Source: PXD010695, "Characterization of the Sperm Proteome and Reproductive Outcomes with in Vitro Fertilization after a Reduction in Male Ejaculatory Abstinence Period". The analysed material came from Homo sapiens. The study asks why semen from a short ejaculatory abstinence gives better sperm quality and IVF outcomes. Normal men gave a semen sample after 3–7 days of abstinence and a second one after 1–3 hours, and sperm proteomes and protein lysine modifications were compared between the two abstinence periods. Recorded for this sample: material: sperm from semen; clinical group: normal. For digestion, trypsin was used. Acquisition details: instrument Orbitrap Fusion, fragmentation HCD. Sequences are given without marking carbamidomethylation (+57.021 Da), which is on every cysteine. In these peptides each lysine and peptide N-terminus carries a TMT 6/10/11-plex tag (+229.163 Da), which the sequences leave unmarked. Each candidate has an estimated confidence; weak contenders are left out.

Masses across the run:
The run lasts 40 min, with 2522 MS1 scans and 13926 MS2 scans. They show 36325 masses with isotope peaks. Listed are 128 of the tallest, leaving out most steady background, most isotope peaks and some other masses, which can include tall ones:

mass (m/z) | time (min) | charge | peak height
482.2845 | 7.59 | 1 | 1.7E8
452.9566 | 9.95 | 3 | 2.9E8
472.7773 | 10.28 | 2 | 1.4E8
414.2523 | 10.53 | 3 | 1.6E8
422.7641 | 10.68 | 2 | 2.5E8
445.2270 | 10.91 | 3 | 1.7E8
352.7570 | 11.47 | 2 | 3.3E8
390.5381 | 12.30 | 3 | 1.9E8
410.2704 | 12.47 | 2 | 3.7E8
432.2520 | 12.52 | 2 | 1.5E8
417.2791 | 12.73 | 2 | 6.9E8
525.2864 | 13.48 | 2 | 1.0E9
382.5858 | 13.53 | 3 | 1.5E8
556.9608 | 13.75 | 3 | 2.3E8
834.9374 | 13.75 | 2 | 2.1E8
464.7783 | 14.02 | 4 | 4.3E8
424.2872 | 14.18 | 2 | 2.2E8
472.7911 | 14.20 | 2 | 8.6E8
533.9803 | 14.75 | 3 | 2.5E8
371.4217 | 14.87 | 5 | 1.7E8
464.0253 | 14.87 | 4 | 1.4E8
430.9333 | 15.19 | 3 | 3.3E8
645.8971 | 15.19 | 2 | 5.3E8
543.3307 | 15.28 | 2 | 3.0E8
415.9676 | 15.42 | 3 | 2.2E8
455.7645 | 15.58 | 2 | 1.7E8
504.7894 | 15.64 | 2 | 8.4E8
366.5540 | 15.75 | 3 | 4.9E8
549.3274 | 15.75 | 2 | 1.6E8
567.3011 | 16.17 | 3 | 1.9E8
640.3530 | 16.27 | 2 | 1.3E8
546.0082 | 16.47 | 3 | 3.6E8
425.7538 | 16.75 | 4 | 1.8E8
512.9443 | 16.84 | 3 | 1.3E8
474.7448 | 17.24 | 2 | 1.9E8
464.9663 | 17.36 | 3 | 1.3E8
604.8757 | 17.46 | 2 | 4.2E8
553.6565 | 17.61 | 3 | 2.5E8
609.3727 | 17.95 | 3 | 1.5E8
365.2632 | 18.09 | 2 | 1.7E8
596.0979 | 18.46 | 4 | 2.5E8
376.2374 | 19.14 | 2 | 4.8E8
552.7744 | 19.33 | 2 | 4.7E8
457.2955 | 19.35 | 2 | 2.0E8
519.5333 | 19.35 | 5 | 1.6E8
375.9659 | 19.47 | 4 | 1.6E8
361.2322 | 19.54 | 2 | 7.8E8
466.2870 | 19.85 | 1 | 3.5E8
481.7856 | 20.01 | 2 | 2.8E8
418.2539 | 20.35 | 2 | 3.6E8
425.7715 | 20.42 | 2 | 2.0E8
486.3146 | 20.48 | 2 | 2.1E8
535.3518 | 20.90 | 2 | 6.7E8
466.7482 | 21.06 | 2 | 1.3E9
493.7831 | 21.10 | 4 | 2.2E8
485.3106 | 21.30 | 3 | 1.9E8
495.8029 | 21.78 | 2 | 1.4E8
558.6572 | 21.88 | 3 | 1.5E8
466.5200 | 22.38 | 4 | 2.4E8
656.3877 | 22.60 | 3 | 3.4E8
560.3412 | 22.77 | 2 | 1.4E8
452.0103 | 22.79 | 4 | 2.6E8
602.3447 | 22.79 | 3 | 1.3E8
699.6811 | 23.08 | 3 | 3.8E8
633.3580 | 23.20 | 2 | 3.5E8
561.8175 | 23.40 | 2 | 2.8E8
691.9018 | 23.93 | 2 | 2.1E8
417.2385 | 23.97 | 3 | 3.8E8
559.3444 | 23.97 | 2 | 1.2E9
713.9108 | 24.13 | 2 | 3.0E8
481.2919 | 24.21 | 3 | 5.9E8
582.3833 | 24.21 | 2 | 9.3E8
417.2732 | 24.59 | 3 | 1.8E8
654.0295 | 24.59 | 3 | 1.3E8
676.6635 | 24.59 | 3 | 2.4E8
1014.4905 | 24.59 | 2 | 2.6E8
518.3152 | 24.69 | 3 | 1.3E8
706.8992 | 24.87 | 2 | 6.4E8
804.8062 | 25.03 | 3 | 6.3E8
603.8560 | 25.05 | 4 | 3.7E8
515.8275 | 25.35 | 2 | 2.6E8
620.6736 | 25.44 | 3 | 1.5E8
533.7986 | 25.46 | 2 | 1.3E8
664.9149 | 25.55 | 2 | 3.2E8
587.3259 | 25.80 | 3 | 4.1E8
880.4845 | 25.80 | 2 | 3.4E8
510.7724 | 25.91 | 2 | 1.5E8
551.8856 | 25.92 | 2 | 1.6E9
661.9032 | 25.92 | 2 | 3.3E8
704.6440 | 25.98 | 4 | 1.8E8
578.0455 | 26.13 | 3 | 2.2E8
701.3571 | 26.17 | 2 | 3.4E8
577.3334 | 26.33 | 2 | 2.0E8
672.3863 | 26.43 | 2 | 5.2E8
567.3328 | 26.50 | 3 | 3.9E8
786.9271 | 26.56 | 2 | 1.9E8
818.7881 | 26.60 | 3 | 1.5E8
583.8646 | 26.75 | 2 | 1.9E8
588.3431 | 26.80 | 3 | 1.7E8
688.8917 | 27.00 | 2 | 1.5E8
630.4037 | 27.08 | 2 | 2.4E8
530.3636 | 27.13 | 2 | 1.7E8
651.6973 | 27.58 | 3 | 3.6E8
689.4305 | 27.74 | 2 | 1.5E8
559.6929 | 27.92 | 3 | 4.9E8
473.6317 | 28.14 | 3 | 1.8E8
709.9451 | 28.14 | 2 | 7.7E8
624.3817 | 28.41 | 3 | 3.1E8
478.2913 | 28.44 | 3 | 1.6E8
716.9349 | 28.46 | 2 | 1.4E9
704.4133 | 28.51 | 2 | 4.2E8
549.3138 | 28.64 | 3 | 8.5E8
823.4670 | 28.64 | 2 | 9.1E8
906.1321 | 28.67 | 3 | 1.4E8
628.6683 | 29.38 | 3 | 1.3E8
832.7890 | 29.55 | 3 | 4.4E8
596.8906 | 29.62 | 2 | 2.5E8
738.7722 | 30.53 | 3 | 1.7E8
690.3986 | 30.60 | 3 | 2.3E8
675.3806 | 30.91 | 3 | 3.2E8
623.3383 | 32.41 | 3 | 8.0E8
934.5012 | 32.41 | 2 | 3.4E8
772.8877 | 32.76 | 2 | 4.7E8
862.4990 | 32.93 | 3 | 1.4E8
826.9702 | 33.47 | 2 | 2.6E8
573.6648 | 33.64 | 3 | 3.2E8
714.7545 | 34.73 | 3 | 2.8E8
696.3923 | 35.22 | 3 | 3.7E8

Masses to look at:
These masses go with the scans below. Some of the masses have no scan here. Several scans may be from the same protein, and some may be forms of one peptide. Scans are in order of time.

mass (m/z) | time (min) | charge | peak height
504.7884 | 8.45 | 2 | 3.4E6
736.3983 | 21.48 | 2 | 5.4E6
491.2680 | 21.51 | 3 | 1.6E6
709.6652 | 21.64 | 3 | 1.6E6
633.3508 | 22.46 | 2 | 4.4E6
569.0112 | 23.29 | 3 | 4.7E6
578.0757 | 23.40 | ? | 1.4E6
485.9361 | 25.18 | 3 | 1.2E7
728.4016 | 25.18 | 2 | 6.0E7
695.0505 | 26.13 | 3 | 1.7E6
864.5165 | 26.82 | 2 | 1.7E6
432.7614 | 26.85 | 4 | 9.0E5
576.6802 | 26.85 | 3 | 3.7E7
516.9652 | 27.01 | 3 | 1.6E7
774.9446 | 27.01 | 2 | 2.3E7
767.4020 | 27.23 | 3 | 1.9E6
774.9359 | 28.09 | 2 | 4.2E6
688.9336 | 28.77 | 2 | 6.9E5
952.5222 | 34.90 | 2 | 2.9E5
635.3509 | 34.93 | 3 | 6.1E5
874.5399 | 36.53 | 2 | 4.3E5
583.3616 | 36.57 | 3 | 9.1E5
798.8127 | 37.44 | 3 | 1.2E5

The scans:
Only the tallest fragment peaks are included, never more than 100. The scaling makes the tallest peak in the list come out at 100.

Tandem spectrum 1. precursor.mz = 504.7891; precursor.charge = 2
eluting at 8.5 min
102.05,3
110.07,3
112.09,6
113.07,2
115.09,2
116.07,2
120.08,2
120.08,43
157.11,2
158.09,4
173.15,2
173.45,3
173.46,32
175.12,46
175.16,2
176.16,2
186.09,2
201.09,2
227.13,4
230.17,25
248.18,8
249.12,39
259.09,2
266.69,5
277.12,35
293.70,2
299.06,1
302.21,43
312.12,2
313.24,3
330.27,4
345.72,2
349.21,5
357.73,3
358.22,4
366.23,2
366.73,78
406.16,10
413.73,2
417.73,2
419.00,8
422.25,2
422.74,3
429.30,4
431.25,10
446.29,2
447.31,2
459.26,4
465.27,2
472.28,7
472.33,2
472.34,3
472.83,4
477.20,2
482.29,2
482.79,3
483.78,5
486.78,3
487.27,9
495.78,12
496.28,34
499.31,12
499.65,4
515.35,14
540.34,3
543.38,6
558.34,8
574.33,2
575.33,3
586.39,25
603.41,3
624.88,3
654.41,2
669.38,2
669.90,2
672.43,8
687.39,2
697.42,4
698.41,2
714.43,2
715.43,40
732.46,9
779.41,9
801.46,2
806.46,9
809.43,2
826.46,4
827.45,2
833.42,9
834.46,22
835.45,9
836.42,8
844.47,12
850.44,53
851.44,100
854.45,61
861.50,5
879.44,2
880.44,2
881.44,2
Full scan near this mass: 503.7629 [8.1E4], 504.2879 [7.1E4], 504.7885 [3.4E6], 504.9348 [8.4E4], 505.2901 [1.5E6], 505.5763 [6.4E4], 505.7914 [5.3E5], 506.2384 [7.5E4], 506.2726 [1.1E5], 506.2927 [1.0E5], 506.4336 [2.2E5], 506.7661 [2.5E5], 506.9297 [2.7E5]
Proposed peptide: unidentified

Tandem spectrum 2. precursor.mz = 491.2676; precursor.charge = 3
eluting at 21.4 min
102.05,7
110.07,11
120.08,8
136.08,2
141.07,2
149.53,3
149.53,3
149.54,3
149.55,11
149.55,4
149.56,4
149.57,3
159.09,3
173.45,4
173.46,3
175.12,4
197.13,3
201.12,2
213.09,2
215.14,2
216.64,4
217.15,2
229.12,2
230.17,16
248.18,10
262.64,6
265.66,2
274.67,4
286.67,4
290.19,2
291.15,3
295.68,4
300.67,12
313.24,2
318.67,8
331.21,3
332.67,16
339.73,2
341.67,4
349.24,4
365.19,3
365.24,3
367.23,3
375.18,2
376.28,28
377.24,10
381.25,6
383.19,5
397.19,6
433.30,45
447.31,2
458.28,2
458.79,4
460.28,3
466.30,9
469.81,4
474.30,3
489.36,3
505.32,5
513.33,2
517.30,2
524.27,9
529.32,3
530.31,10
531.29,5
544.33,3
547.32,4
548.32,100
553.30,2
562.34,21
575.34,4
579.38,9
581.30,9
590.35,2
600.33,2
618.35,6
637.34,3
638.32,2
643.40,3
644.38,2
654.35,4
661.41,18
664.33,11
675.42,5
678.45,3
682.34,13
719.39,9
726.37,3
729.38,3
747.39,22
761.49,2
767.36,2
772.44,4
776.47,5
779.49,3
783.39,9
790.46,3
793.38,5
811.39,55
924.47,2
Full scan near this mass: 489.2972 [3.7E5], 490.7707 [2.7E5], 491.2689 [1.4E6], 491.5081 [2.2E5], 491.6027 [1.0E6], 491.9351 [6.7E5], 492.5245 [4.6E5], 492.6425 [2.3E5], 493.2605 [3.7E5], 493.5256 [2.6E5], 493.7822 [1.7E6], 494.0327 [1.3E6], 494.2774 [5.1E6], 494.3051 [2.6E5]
Proposed peptide: FM(+15.99)GTELN(+0.98)GK, confident
Identified fragments:
mz,ion
548.32,y3
811.39,b5
433.30,y2
376.28,y1
747.39,b5-CH4SO
661.41,y4
230.17,cleaved tag
682.34,b4
664.33,b4-H2O
530.31,y3-H2O
377.24,b1
581.30,b3
524.27,b2
783.39,a5
120.08,imm(F)
102.05,imm(E)
618.35,b4-CH4SO
531.29,y3-NH3
793.38,b5-H2O
274.67,y3 2+
654.35,a4
349.24,a1
772.44,y5-H2O
643.40,y4-H2O
331.21,y4 2+
790.46,y5
460.28,b2-CH4SO
517.30,b3-CH4SO
217.15,y2 2+
201.12,int LN(+0.98)-CO
229.12,int LN(+0.98)
924.47,b6
553.30,a3
644.38,y4-NH3

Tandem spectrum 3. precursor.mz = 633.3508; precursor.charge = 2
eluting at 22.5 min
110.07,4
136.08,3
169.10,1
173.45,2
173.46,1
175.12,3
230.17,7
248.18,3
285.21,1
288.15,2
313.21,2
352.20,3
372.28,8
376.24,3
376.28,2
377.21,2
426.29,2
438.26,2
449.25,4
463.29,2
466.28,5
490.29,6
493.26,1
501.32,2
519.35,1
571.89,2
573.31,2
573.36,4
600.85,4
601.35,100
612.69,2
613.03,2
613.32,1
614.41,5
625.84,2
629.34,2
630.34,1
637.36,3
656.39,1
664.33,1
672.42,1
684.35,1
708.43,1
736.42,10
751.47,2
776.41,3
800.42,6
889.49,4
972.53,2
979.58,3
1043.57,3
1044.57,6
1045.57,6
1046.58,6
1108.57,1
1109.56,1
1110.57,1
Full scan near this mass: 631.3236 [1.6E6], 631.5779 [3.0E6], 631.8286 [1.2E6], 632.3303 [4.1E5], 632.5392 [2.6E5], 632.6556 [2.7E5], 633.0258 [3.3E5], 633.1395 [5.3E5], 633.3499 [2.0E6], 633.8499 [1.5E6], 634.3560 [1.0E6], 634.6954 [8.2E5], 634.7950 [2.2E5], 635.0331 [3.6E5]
Proposed peptide: M(+15.99)IFYPPPR, confident
Identified fragments:
mz,ion
601.35,prec-CH4SO 2+
736.42,b4-CH4SO
230.17,cleaved tag
800.42,b4
490.29,b2
466.28,y4
573.36,b3-CH4SO
449.25,y4-NH3
889.49,y7
776.41,y6
175.12,y1
136.08,imm(Y)
637.36,b3
352.20,y3-NH3
629.34,y5
377.21,b1
426.29,b2-CH4SO

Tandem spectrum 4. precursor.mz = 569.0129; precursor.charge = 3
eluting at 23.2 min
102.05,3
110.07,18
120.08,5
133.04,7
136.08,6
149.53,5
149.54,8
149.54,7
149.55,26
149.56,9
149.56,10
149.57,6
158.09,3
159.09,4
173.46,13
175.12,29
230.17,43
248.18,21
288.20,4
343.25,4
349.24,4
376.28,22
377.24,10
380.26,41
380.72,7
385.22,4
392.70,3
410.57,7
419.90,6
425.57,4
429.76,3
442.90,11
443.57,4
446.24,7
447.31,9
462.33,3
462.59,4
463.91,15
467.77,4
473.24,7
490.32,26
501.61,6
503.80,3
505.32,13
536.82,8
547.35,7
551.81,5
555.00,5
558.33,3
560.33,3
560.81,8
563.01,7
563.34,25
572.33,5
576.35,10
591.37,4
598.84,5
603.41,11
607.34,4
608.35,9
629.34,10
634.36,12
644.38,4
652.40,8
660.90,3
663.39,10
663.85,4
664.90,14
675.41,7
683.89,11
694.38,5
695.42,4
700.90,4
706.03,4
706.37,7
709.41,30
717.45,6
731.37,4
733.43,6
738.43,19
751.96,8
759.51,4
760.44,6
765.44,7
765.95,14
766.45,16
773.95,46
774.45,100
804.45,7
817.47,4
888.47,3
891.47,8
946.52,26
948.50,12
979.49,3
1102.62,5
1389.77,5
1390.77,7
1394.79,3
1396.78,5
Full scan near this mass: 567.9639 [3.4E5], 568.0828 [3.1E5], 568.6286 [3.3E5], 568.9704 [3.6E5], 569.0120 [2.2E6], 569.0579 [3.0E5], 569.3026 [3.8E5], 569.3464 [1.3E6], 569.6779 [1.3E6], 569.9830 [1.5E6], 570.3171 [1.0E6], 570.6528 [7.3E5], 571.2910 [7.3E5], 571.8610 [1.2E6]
Proposed peptide: FLLNNDKNIR, confident
Identified fragments:
mz,ion
230.17,cleaved tag
380.26,y4 2+
709.41,b8 2+
175.12,y1
490.32,b2
946.52,b6
563.34,prec-NH3 3+
664.90,y9 2+
603.41,b3
377.24,b1
608.35,y8 2+
652.40,b7 2+
563.01,prec-H2O 3+
717.45,b4
1102.62,y7
120.08,imm(F)
551.81,y7 2+
759.51,y4
385.22,y3-NH3
700.90,b8-NH3 2+
288.20,y2
349.24,a1
158.09,y1-NH3
462.33,a2

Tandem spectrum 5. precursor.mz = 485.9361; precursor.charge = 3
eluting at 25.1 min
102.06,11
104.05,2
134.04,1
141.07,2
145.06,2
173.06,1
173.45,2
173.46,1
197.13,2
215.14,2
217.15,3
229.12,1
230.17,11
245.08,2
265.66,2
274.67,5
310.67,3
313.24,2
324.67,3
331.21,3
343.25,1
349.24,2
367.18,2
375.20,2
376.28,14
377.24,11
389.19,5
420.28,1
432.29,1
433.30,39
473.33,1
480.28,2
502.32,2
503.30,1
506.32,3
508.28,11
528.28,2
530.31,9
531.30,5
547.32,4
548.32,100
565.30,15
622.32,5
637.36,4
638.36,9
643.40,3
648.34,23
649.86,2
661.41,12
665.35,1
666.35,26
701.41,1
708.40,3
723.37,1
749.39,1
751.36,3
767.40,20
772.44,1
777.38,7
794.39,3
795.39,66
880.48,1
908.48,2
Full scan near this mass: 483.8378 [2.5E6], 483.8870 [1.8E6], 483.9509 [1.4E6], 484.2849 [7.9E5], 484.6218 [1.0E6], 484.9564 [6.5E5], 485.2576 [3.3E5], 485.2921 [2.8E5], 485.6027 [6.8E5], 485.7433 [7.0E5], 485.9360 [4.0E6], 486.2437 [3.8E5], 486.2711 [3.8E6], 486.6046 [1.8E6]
Compared with scan 2, this peptide measures about 15.99 Da lighter. The peaks in common include that scan's b1, y1, y2, y2 2+, y3, y3 2+, y4 and y4 2+. Shifted by that mass: that scan's b2 to 508.28, b3 to 565.30, b4 to 666.35, b5 to 795.39, b6 to 908.48.
Proposed peptide: FMGTELN(+0.98)GK, confident
Identified fragments:
mz,ion
548.32,y3
795.39,b5
433.30,y2
666.35,b4
648.34,b4-H2O
767.40,a5
565.30,b3
376.28,y1
661.41,y4
230.17,cleaved tag
508.28,b2
102.06,imm(E)
377.24,b1
530.31,y3-H2O
638.36,a4
777.38,b5-H2O
274.67,y3 2+
531.30,y3-NH3
217.15,y2 2+
643.40,y4-H2O
331.21,y4 2+
480.28,a2
908.48,b6
349.24,a1
145.06,int N(+0.98)G-CO
104.05,imm(M)
772.44,y5-H2O
229.12,int LN(+0.98)
173.06,int N(+0.98)G
880.48,a6

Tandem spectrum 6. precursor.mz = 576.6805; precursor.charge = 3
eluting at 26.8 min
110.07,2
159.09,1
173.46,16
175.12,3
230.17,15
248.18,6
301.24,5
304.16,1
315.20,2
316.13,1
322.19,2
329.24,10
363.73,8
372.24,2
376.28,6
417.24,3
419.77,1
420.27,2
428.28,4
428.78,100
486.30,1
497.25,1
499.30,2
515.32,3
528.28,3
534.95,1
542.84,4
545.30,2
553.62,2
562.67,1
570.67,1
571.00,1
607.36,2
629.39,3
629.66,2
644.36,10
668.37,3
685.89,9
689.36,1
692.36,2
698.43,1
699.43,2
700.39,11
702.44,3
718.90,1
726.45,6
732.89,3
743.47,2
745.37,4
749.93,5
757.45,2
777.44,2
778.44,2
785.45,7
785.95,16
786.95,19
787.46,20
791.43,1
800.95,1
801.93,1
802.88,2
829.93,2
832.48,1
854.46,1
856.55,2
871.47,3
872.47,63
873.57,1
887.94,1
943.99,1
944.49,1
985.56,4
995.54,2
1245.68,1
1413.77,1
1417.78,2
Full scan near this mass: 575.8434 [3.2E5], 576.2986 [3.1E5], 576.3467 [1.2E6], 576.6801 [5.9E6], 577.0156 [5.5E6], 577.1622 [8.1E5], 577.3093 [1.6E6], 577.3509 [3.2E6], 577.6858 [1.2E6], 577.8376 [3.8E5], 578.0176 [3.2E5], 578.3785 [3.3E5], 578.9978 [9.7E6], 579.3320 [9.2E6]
Proposed peptide: VWELDLPNRK, confident
Identified fragments:
mz,ion
428.78,y5 2+
872.47,b5
230.17,cleaved tag
700.39,y9 2+
329.24,b1
644.36,b3
363.73,y4-NH3 2+
726.45,y4-NH3
376.28,y1
301.24,a1
542.84,y7 2+
985.56,b6
629.39,y3-NH3
515.32,b2
668.37,b9-NH3 2+
757.45,b4
372.24,y4 2+
743.47,y4
420.27,y5-NH3 2+
856.55,y5
607.36,y8 2+
315.20,y3-NH3 2+
571.00,prec-NH3 3+
316.13,int WE
486.30,y6 2+
570.67,prec-H2O 3+
854.46,b5-H2O
159.09,imm(W)

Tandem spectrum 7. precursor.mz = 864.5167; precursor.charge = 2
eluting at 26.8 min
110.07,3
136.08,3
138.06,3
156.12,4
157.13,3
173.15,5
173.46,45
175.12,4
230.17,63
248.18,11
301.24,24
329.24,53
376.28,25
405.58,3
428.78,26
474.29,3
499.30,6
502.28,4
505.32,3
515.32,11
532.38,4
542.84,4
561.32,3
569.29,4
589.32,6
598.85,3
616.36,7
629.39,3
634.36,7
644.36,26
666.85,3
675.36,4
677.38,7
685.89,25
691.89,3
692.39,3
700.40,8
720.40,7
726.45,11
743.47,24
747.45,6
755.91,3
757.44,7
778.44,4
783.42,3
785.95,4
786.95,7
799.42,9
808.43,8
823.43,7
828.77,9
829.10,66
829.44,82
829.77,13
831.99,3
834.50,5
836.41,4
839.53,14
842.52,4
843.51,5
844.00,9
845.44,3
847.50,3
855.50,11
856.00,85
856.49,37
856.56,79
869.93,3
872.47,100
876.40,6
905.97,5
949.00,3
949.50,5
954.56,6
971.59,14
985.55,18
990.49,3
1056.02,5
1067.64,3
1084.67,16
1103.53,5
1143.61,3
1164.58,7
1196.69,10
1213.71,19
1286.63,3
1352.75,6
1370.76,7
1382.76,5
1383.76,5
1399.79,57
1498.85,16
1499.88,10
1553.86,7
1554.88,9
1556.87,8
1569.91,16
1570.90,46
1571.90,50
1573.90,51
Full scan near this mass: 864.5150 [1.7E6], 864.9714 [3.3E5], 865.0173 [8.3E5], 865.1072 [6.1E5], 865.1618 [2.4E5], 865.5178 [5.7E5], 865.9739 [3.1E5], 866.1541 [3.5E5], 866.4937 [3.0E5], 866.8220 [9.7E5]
The same neutral mass as scan 6, at another charge and at about the same time. The peaks in common include scan 6's b5, b6, y1, y4, y5, y5 2+, y7 2+ and y9 2+.
Proposed peptide: VWELDLPNRK, confident
Identified fragments:
mz,ion
872.47,b5
856.00,prec-NH3 2+
856.56,y5
230.17,cleaved tag
1399.79,y9
329.24,b1
428.78,y5 2+
644.36,b3
376.28,y1
301.24,a1
743.47,y4
1213.71,y8
985.55,b6
1084.67,y7
839.53,y5-NH3
971.59,y6
515.32,b2
726.45,y4-NH3
1196.69,y8-NH3
700.40,y9 2+
757.44,b4
616.36,a3
954.56,y6-NH3
1352.75,b9
1382.76,y9-NH3
1383.76,y9-NH3 M+1
542.84,y7 2+
532.38,y2
692.39,y9-NH3 2+ M+1
1067.64,y7-NH3
629.39,y3-NH3
691.89,y9-NH3 2+

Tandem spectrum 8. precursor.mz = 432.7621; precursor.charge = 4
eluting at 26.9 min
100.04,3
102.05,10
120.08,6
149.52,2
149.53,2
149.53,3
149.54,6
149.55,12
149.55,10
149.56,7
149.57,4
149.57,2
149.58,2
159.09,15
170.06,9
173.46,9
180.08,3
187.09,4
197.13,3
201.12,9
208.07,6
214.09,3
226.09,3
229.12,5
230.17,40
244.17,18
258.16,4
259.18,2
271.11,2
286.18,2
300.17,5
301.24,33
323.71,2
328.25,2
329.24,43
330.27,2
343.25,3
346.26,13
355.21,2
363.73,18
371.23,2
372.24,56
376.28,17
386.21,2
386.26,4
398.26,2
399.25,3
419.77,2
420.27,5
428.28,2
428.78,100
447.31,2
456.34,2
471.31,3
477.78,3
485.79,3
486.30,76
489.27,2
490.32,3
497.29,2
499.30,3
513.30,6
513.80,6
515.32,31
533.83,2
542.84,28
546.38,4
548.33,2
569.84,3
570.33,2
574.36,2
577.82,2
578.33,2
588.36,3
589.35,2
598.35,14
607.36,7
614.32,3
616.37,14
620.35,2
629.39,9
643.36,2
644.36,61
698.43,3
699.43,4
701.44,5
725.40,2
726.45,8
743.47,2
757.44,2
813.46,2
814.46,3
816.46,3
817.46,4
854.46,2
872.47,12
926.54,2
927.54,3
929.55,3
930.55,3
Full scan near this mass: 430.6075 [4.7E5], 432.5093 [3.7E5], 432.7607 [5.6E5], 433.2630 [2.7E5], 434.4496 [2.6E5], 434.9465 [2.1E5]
The same neutral mass as scan 6, in a different charge state and at about the same time. Shared peaks include scan 6's b5, y1, y4, y4 2+, y5 2+, y6 2+, y7 2+ and y8 2+.
Proposed peptide: VWELDLPNRK, confident
Identified fragments:
mz,ion
428.78,y5 2+
486.30,y6 2+
644.36,b3
372.24,y4 2+
329.24,b1
230.17,cleaved tag
301.24,a1
515.32,b2
542.84,y7 2+
363.73,y4-NH3 2+
376.28,y1
159.09,imm(W)
598.35,y8-H2O 2+
616.37,a3
872.47,b5
102.05,imm(E)
201.12,int LD-CO
629.39,y3-NH3
726.45,y4-NH3
607.36,y8 2+
229.12,int LD
420.27,y5-NH3 2+
477.78,y6-NH3 2+
323.71,y3 2+
743.47,y4
854.46,b5-H2O
533.83,y7-H2O 2+
757.44,b4

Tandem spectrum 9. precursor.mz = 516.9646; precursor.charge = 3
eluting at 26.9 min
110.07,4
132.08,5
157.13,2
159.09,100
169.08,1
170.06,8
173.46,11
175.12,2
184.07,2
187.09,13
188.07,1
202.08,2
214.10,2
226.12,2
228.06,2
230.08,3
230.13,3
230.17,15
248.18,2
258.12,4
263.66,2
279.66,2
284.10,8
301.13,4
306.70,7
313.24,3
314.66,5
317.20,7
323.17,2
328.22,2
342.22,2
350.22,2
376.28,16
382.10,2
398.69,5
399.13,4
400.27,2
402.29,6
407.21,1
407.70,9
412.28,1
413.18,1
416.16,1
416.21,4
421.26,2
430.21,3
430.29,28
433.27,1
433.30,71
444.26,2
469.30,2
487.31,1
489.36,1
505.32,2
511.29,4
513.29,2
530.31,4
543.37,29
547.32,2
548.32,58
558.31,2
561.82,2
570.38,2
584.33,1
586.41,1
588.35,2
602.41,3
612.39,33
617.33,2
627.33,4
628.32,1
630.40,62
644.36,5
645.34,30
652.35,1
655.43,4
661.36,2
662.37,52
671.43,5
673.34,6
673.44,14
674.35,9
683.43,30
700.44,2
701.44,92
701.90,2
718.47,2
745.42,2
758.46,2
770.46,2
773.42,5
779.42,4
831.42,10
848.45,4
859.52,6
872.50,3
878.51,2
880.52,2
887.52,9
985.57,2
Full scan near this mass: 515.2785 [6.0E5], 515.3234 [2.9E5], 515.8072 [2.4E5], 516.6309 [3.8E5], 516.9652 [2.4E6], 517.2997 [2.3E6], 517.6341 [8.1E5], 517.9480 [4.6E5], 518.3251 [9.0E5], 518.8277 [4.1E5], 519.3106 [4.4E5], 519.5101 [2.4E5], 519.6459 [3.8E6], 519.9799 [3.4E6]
Proposed peptide: SIISAWNDGK, confident
Identified fragments:
mz,ion
159.09,imm(W)
701.44,b5
433.30,y2
630.40,b4
548.32,y3
662.37,y4
612.39,b4-H2O
683.43,b5-H2O
645.34,y4-NH3
543.37,b3
430.29,b2
376.28,y1
230.17,cleaved tag
673.44,a5
831.42,y5-NH3
887.52,b6
317.20,b1
402.29,a2
859.52,a6
644.36,y4-H2O
511.29,prec-NH3 3+
848.45,y5
258.12,int AW
301.13,int WN
416.21,y5-NH3 2+
530.31,y3-H2O
230.08,int ND
602.41,a4
230.13,int AW-CO
202.08,int ND-CO
323.17,y4-NH3 2+
412.28,b2-H2O
416.16,int WND

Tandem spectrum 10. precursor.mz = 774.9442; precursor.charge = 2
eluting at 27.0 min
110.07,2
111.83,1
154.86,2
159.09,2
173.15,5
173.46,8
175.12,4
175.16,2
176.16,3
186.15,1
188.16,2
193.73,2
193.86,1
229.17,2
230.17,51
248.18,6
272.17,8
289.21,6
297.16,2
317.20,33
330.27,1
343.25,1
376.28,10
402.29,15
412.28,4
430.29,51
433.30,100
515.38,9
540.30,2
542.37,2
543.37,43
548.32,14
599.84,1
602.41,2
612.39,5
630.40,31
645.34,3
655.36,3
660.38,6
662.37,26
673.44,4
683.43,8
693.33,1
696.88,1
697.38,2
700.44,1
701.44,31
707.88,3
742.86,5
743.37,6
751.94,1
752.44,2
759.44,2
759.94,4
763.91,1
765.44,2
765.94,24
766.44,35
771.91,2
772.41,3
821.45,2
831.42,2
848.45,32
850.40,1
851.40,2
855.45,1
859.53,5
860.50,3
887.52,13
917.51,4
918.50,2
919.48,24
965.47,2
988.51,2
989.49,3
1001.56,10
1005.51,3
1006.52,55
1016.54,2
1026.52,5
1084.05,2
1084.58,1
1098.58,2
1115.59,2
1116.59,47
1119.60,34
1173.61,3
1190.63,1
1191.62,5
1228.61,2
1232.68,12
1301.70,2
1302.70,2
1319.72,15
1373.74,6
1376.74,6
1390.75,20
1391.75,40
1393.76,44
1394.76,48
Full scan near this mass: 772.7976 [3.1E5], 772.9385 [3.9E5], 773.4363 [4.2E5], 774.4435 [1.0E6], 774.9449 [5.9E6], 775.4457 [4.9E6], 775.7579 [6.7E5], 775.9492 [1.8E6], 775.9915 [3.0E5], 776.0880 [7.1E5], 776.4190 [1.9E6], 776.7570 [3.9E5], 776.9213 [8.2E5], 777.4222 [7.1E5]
The same neutral mass as scan 9, in a different charge state and at about the same time. The peaks in common include scan 9's b4, b5, b6, y1, y2, y3, y4 and y5.
Proposed peptide: SIISAWNDGK, confident
Identified fragments:
mz,ion
433.30,y2
1006.52,y7
430.29,b2
230.17,cleaved tag
1116.59,b8
543.37,b3
766.44,prec-NH3 2+
1119.60,y8
317.20,b1
848.45,y5
701.44,b5
630.40,b4
662.37,y4
765.94,prec-H2O 2+
919.48,y6
402.29,a2
548.32,y3
887.52,b6
1232.68,y9
376.28,y1
1001.56,b7
515.38,a3
683.43,b5-H2O
289.21,a1
859.53,a6
612.39,b4-H2O
673.44,a5
412.28,b2-H2O
989.49,y7-NH3
645.34,y4-NH3
1173.61,b9
988.51,y7-H2O
159.09,imm(W)
602.41,a4
831.42,y5-NH3
1098.58,b8-H2O

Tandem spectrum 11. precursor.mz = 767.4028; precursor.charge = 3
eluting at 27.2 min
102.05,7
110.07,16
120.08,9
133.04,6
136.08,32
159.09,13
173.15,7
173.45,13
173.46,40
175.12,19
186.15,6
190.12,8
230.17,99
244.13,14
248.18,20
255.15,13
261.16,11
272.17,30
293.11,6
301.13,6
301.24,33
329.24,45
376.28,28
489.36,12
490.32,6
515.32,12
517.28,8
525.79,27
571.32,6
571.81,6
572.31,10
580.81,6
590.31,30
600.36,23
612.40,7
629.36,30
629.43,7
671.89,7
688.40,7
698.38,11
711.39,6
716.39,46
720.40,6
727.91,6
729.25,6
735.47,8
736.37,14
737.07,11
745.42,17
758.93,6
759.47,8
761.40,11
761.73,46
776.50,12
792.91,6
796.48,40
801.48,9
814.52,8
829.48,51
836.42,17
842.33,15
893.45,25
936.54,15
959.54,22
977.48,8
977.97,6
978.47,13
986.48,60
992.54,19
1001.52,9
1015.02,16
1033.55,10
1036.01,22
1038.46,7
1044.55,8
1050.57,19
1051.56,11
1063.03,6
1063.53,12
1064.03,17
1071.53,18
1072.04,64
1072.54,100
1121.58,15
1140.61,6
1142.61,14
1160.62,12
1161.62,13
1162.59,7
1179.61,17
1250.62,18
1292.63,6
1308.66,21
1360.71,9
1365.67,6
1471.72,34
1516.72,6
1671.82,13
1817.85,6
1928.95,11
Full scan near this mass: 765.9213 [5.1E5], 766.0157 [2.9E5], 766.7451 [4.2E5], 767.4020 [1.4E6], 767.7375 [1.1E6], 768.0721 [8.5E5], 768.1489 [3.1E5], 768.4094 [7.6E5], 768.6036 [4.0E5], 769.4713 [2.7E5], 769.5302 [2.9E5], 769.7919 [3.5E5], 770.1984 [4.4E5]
Proposed peptide: VWNSIYEENCFKPR, confident
Identified fragments:
mz,ion
230.17,cleaved tag
986.48,y13 2+
829.48,b5
761.73,prec-NH3 3+
716.39,b4
329.24,b1
1471.72,y9
301.24,a1
136.08,imm(Y)
590.31,y7 2+
629.36,b3
272.17,y2
525.79,y6 2+
893.45,y12 2+
1308.66,y8
1050.57,y6
992.54,b6
175.12,y1
1250.62,b8
836.42,y11 2+
1179.61,y7
1015.02,b12 2+
1121.58,b7
936.54,y5
736.37,y9 2+
1671.82,y11
978.47,y13-NH3 2+ M+1
159.09,imm(W)
255.15,y2-NH3
776.50,y4
515.32,b2
761.40,prec-H2O 3+
698.38,b4-H2O
1033.55,y6-NH3
801.48,a5
120.08,imm(F)
759.47,y4-NH3
977.48,y13-H2O 2+
517.28,y6-NH3 2+
612.40,y3-NH3
688.40,a4
102.05,imm(E)
629.43,y3
1162.59,y7-NH3
301.13,int WN
792.91,y10 2+
977.97,y13-NH3 2+
133.04,imm(C(cam))
293.11,int YE

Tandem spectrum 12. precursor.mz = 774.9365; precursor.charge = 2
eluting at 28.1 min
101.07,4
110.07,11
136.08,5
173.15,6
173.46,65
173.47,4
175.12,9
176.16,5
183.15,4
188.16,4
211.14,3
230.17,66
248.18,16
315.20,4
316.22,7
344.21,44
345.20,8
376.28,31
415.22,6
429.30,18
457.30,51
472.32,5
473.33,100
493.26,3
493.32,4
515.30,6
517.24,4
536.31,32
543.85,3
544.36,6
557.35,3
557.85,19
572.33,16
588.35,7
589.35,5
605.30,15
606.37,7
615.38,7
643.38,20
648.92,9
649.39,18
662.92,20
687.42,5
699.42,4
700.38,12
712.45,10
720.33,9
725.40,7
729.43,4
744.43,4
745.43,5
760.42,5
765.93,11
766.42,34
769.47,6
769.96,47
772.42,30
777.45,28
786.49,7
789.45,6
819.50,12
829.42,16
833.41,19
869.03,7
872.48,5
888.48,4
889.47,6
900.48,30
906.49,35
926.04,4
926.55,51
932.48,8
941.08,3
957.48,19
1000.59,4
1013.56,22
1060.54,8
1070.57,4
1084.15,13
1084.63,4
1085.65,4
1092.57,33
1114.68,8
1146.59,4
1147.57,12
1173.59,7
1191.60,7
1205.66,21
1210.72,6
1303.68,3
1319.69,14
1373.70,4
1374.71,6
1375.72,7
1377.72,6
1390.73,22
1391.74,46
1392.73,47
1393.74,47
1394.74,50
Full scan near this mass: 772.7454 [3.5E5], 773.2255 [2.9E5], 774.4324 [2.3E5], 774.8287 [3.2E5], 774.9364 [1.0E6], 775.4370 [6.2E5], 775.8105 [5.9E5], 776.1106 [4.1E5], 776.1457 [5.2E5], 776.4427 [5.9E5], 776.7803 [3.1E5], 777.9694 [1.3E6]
Proposed peptide: NLWEQICK, confident
Identified fragments:
mz,ion
230.17,cleaved tag
457.30,b2
344.21,b1
906.49,y5
766.42,prec-NH3 2+
1092.57,y6
536.31,y2
376.28,y1
772.42,b4
900.48,b5
777.45,y4
1013.56,b6
1205.66,y7
643.38,b3
649.39,y3
429.30,a2
765.93,prec-H2O 2+
1173.59,b7
316.22,a1
615.38,a3
872.48,a5
760.42,y4-NH3
101.07,imm(Q)
744.43,a4
888.48,y5-H2O
Probably co-isolated: DVAIKEPLVDVVDPK (3+), giving y2 473.33, b3 515.30, y3 588.35, y4 687.42, y5 786.49, y7 1000.59, b6 1114.68, y9 1210.72

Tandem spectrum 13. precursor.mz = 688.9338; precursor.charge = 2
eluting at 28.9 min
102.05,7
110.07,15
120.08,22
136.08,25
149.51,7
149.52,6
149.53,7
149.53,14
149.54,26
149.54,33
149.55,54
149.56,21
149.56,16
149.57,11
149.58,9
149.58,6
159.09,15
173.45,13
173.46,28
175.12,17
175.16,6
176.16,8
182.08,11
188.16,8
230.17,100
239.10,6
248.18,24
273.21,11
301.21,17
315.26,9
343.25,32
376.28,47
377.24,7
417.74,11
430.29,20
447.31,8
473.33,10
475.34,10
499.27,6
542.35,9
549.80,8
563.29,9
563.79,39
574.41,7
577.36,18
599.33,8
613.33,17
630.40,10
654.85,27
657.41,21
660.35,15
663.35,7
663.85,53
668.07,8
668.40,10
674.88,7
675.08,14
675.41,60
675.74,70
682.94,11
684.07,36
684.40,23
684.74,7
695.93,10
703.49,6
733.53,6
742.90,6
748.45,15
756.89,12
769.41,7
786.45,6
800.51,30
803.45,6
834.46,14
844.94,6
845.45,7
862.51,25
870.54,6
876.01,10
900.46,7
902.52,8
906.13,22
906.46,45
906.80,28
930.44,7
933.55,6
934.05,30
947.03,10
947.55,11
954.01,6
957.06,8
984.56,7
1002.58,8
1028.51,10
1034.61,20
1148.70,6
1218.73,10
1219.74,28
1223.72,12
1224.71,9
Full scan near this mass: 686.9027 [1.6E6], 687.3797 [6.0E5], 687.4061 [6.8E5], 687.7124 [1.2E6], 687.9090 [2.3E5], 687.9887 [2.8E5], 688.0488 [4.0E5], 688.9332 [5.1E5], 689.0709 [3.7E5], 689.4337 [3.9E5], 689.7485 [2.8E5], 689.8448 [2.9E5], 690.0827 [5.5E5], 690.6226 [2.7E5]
Proposed peptide: ISFPEVVK, probable
Identified fragments:
mz,ion
230.17,cleaved tag
376.28,y1
343.25,b1
800.51,y5
120.08,imm(F)
430.29,b2
1034.61,y7
577.36,b3
475.34,y2
315.26,a1
902.52,b6
102.05,imm(E)
574.41,y3
803.45,b5

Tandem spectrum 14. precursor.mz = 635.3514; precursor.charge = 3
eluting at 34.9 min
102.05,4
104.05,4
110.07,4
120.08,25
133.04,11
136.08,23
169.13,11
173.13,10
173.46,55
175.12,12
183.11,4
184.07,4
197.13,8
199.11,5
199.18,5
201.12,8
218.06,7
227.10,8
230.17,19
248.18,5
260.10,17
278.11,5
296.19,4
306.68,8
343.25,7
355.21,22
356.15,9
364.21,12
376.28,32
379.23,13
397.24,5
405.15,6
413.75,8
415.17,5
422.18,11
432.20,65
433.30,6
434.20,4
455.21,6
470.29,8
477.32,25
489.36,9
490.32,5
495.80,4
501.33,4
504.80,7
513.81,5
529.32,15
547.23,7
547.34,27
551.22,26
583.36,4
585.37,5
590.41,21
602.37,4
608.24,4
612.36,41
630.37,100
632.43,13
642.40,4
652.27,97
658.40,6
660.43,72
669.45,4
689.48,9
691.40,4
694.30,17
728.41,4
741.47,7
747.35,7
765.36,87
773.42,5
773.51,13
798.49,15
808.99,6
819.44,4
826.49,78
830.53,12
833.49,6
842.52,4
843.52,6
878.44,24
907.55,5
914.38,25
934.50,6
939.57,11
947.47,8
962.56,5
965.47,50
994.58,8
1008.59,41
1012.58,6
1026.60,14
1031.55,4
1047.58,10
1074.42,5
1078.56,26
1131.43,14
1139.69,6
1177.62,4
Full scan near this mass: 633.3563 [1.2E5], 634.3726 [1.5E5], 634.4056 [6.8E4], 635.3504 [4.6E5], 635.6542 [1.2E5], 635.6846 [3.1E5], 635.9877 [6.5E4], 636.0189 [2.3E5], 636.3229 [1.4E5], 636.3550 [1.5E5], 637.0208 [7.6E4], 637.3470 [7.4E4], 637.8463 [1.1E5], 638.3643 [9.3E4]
Proposed peptide: EGLTPVLSLLTECSR, confident
Identified fragments:
mz,ion
630.37,b4
652.27,y5
765.36,y6
826.49,b6
965.47,y8
1008.59,b8-H2O
612.36,b4-H2O
551.22,y4
1078.56,y9
878.44,y7
230.17,cleaved tag
529.32,b3
798.49,a6
1026.60,b8
175.12,y1
169.13,int PV-CO
422.18,y3
133.04,imm(C(cam))
939.57,b7
173.13,int LS-CO
947.47,y8-H2O
197.13,int PV
201.12,int LS
747.35,y6-H2O
405.15,y3-NH3
1139.69,b9
199.11,int TP
773.42,y14 2+
397.24,int PVLS
501.33,a3
183.11,int LS-H2O
102.05,imm(E)
1177.62,y10

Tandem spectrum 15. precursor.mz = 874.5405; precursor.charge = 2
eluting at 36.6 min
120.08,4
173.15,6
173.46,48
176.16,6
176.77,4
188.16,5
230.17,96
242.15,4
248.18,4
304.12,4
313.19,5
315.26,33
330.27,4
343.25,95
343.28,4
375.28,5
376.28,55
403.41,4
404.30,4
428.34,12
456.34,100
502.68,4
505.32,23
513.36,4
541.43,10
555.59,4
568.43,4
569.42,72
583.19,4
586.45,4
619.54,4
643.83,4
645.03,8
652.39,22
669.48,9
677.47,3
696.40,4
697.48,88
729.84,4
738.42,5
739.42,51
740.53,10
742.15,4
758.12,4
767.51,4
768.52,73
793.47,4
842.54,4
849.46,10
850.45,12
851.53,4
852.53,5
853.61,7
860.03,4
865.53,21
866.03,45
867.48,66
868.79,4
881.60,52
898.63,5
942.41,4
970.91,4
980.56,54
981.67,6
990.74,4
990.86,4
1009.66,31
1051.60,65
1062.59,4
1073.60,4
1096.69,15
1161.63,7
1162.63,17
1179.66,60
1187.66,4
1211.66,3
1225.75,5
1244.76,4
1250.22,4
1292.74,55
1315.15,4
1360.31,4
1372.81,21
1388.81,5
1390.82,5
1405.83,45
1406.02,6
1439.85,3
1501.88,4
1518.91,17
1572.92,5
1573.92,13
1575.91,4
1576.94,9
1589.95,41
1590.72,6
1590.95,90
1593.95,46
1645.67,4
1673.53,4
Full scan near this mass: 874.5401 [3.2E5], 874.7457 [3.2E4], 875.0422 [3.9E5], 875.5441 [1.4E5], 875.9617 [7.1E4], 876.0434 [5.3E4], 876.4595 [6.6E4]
Proposed peptide: LLLQAIQSFEK, confident
Identified fragments:
mz,ion
456.34,b2
230.17,cleaved tag
343.25,b1
697.48,b4
768.52,b5
569.42,b3
867.48,y5
1051.60,y7
1179.66,y8
1292.74,y9
376.28,y1
980.56,y6
881.60,b6
739.42,y4
1405.83,y10
866.03,prec-NH3 2+
315.26,a1
1009.66,b7
505.32,y2
652.39,y3
865.53,prec-H2O 2+
1372.81,b10
1162.63,y8-NH3
1096.69,b8
850.45,y5-NH3
428.34,a2
849.46,y5-H2O
541.43,a3
740.53,a5
669.48,a4
853.61,a6
981.67,a7
1225.75,b9-H2O
313.19,int LQA
1388.81,y10-NH3
120.08,imm(F)
242.15,int LQ

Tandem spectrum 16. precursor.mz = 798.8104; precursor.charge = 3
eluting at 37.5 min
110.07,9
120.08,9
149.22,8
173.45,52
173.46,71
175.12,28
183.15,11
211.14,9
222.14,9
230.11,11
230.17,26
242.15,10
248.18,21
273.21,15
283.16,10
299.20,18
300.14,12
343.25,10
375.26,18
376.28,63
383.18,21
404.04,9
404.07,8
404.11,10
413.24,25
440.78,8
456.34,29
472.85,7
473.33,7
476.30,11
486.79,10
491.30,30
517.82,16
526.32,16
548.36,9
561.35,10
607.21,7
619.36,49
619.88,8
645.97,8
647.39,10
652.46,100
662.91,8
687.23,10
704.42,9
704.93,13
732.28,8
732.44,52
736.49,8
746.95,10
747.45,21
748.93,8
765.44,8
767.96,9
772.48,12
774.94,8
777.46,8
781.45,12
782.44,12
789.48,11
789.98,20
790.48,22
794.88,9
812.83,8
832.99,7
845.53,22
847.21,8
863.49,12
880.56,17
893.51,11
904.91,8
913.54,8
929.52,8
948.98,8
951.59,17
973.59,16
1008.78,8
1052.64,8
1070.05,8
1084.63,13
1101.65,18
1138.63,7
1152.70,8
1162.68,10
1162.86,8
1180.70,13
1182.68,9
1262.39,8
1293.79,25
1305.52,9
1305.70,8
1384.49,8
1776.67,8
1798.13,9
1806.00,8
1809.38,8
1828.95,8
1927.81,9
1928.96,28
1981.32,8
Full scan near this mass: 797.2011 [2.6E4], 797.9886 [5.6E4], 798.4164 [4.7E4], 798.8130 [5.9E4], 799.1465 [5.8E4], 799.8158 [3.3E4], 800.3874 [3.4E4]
Proposed peptide: LIPVPMATQIQQLLQDK, confident
Identified fragments:
mz,ion
652.46,b4
376.28,y1
732.44,y4
619.36,y3
491.30,y2
456.34,b2
230.17,cleaved tag
1293.79,b10
845.53,y5
1101.65,y7
880.56,b6
951.59,b7
973.59,y6
1180.70,b9
1084.63,y7-NH3
300.14,int PMA
343.25,b1
1162.68,b9-H2O
748.93,y11-H2O 2+
1152.70,a9
1052.64,b8

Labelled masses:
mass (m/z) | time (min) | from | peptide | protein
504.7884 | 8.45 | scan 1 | no label | -
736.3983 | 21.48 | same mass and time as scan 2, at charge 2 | FM(+15.99)GTELN(+0.98)GK | PHGDH
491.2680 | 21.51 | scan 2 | FM(+15.99)GTELN(+0.98)GK | PHGDH
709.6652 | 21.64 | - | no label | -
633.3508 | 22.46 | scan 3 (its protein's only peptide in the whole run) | M(+15.99)IFYPPPR | IL4I1 (rests on one peptide)
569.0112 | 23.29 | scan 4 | FLLNNDKNIR | AP1G1
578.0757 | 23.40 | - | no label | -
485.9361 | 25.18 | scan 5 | FMGTELN(+0.98)GK | PHGDH
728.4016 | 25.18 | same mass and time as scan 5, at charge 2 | FMGTELN(+0.98)GK | PHGDH
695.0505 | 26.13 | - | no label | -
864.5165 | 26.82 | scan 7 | VWELDLPNRK | CFAP52
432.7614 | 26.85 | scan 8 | VWELDLPNRK | CFAP52
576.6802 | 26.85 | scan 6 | VWELDLPNRK | CFAP52
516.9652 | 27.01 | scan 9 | SIISAWNDGK | CFAP52
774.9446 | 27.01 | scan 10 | SIISAWNDGK | CFAP52
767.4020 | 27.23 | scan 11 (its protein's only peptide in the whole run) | VWNSIYEENCFKPR | ERO1B (rests on one peptide)
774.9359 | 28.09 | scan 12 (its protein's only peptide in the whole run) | NLWEQICK | IQCK (rests on one peptide)
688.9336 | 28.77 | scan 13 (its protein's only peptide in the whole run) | ISFPEVVK | IFIH1 (rests on one peptide)
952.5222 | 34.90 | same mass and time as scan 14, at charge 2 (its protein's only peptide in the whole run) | EGLTPVLSLLTECSR | RIC8B (rests on one peptide)
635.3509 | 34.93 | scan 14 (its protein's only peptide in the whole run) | EGLTPVLSLLTECSR | RIC8B (rests on one peptide)
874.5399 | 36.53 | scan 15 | LLLQAIQSFEK | IKBKB
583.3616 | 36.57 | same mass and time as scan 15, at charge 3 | LLLQAIQSFEK | IKBKB
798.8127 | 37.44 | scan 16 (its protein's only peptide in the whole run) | LIPVPMATQIQQLLQDK | VPS39 (rests on one peptide)

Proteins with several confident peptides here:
- Scans 6, 7, 8, 9 and 10: 2 peptides of Cilia- and flagella-associated protein 52 (CFAP52, Q8N1V2). These scans cover residues 184-193 and 388-397 of its 620 residues.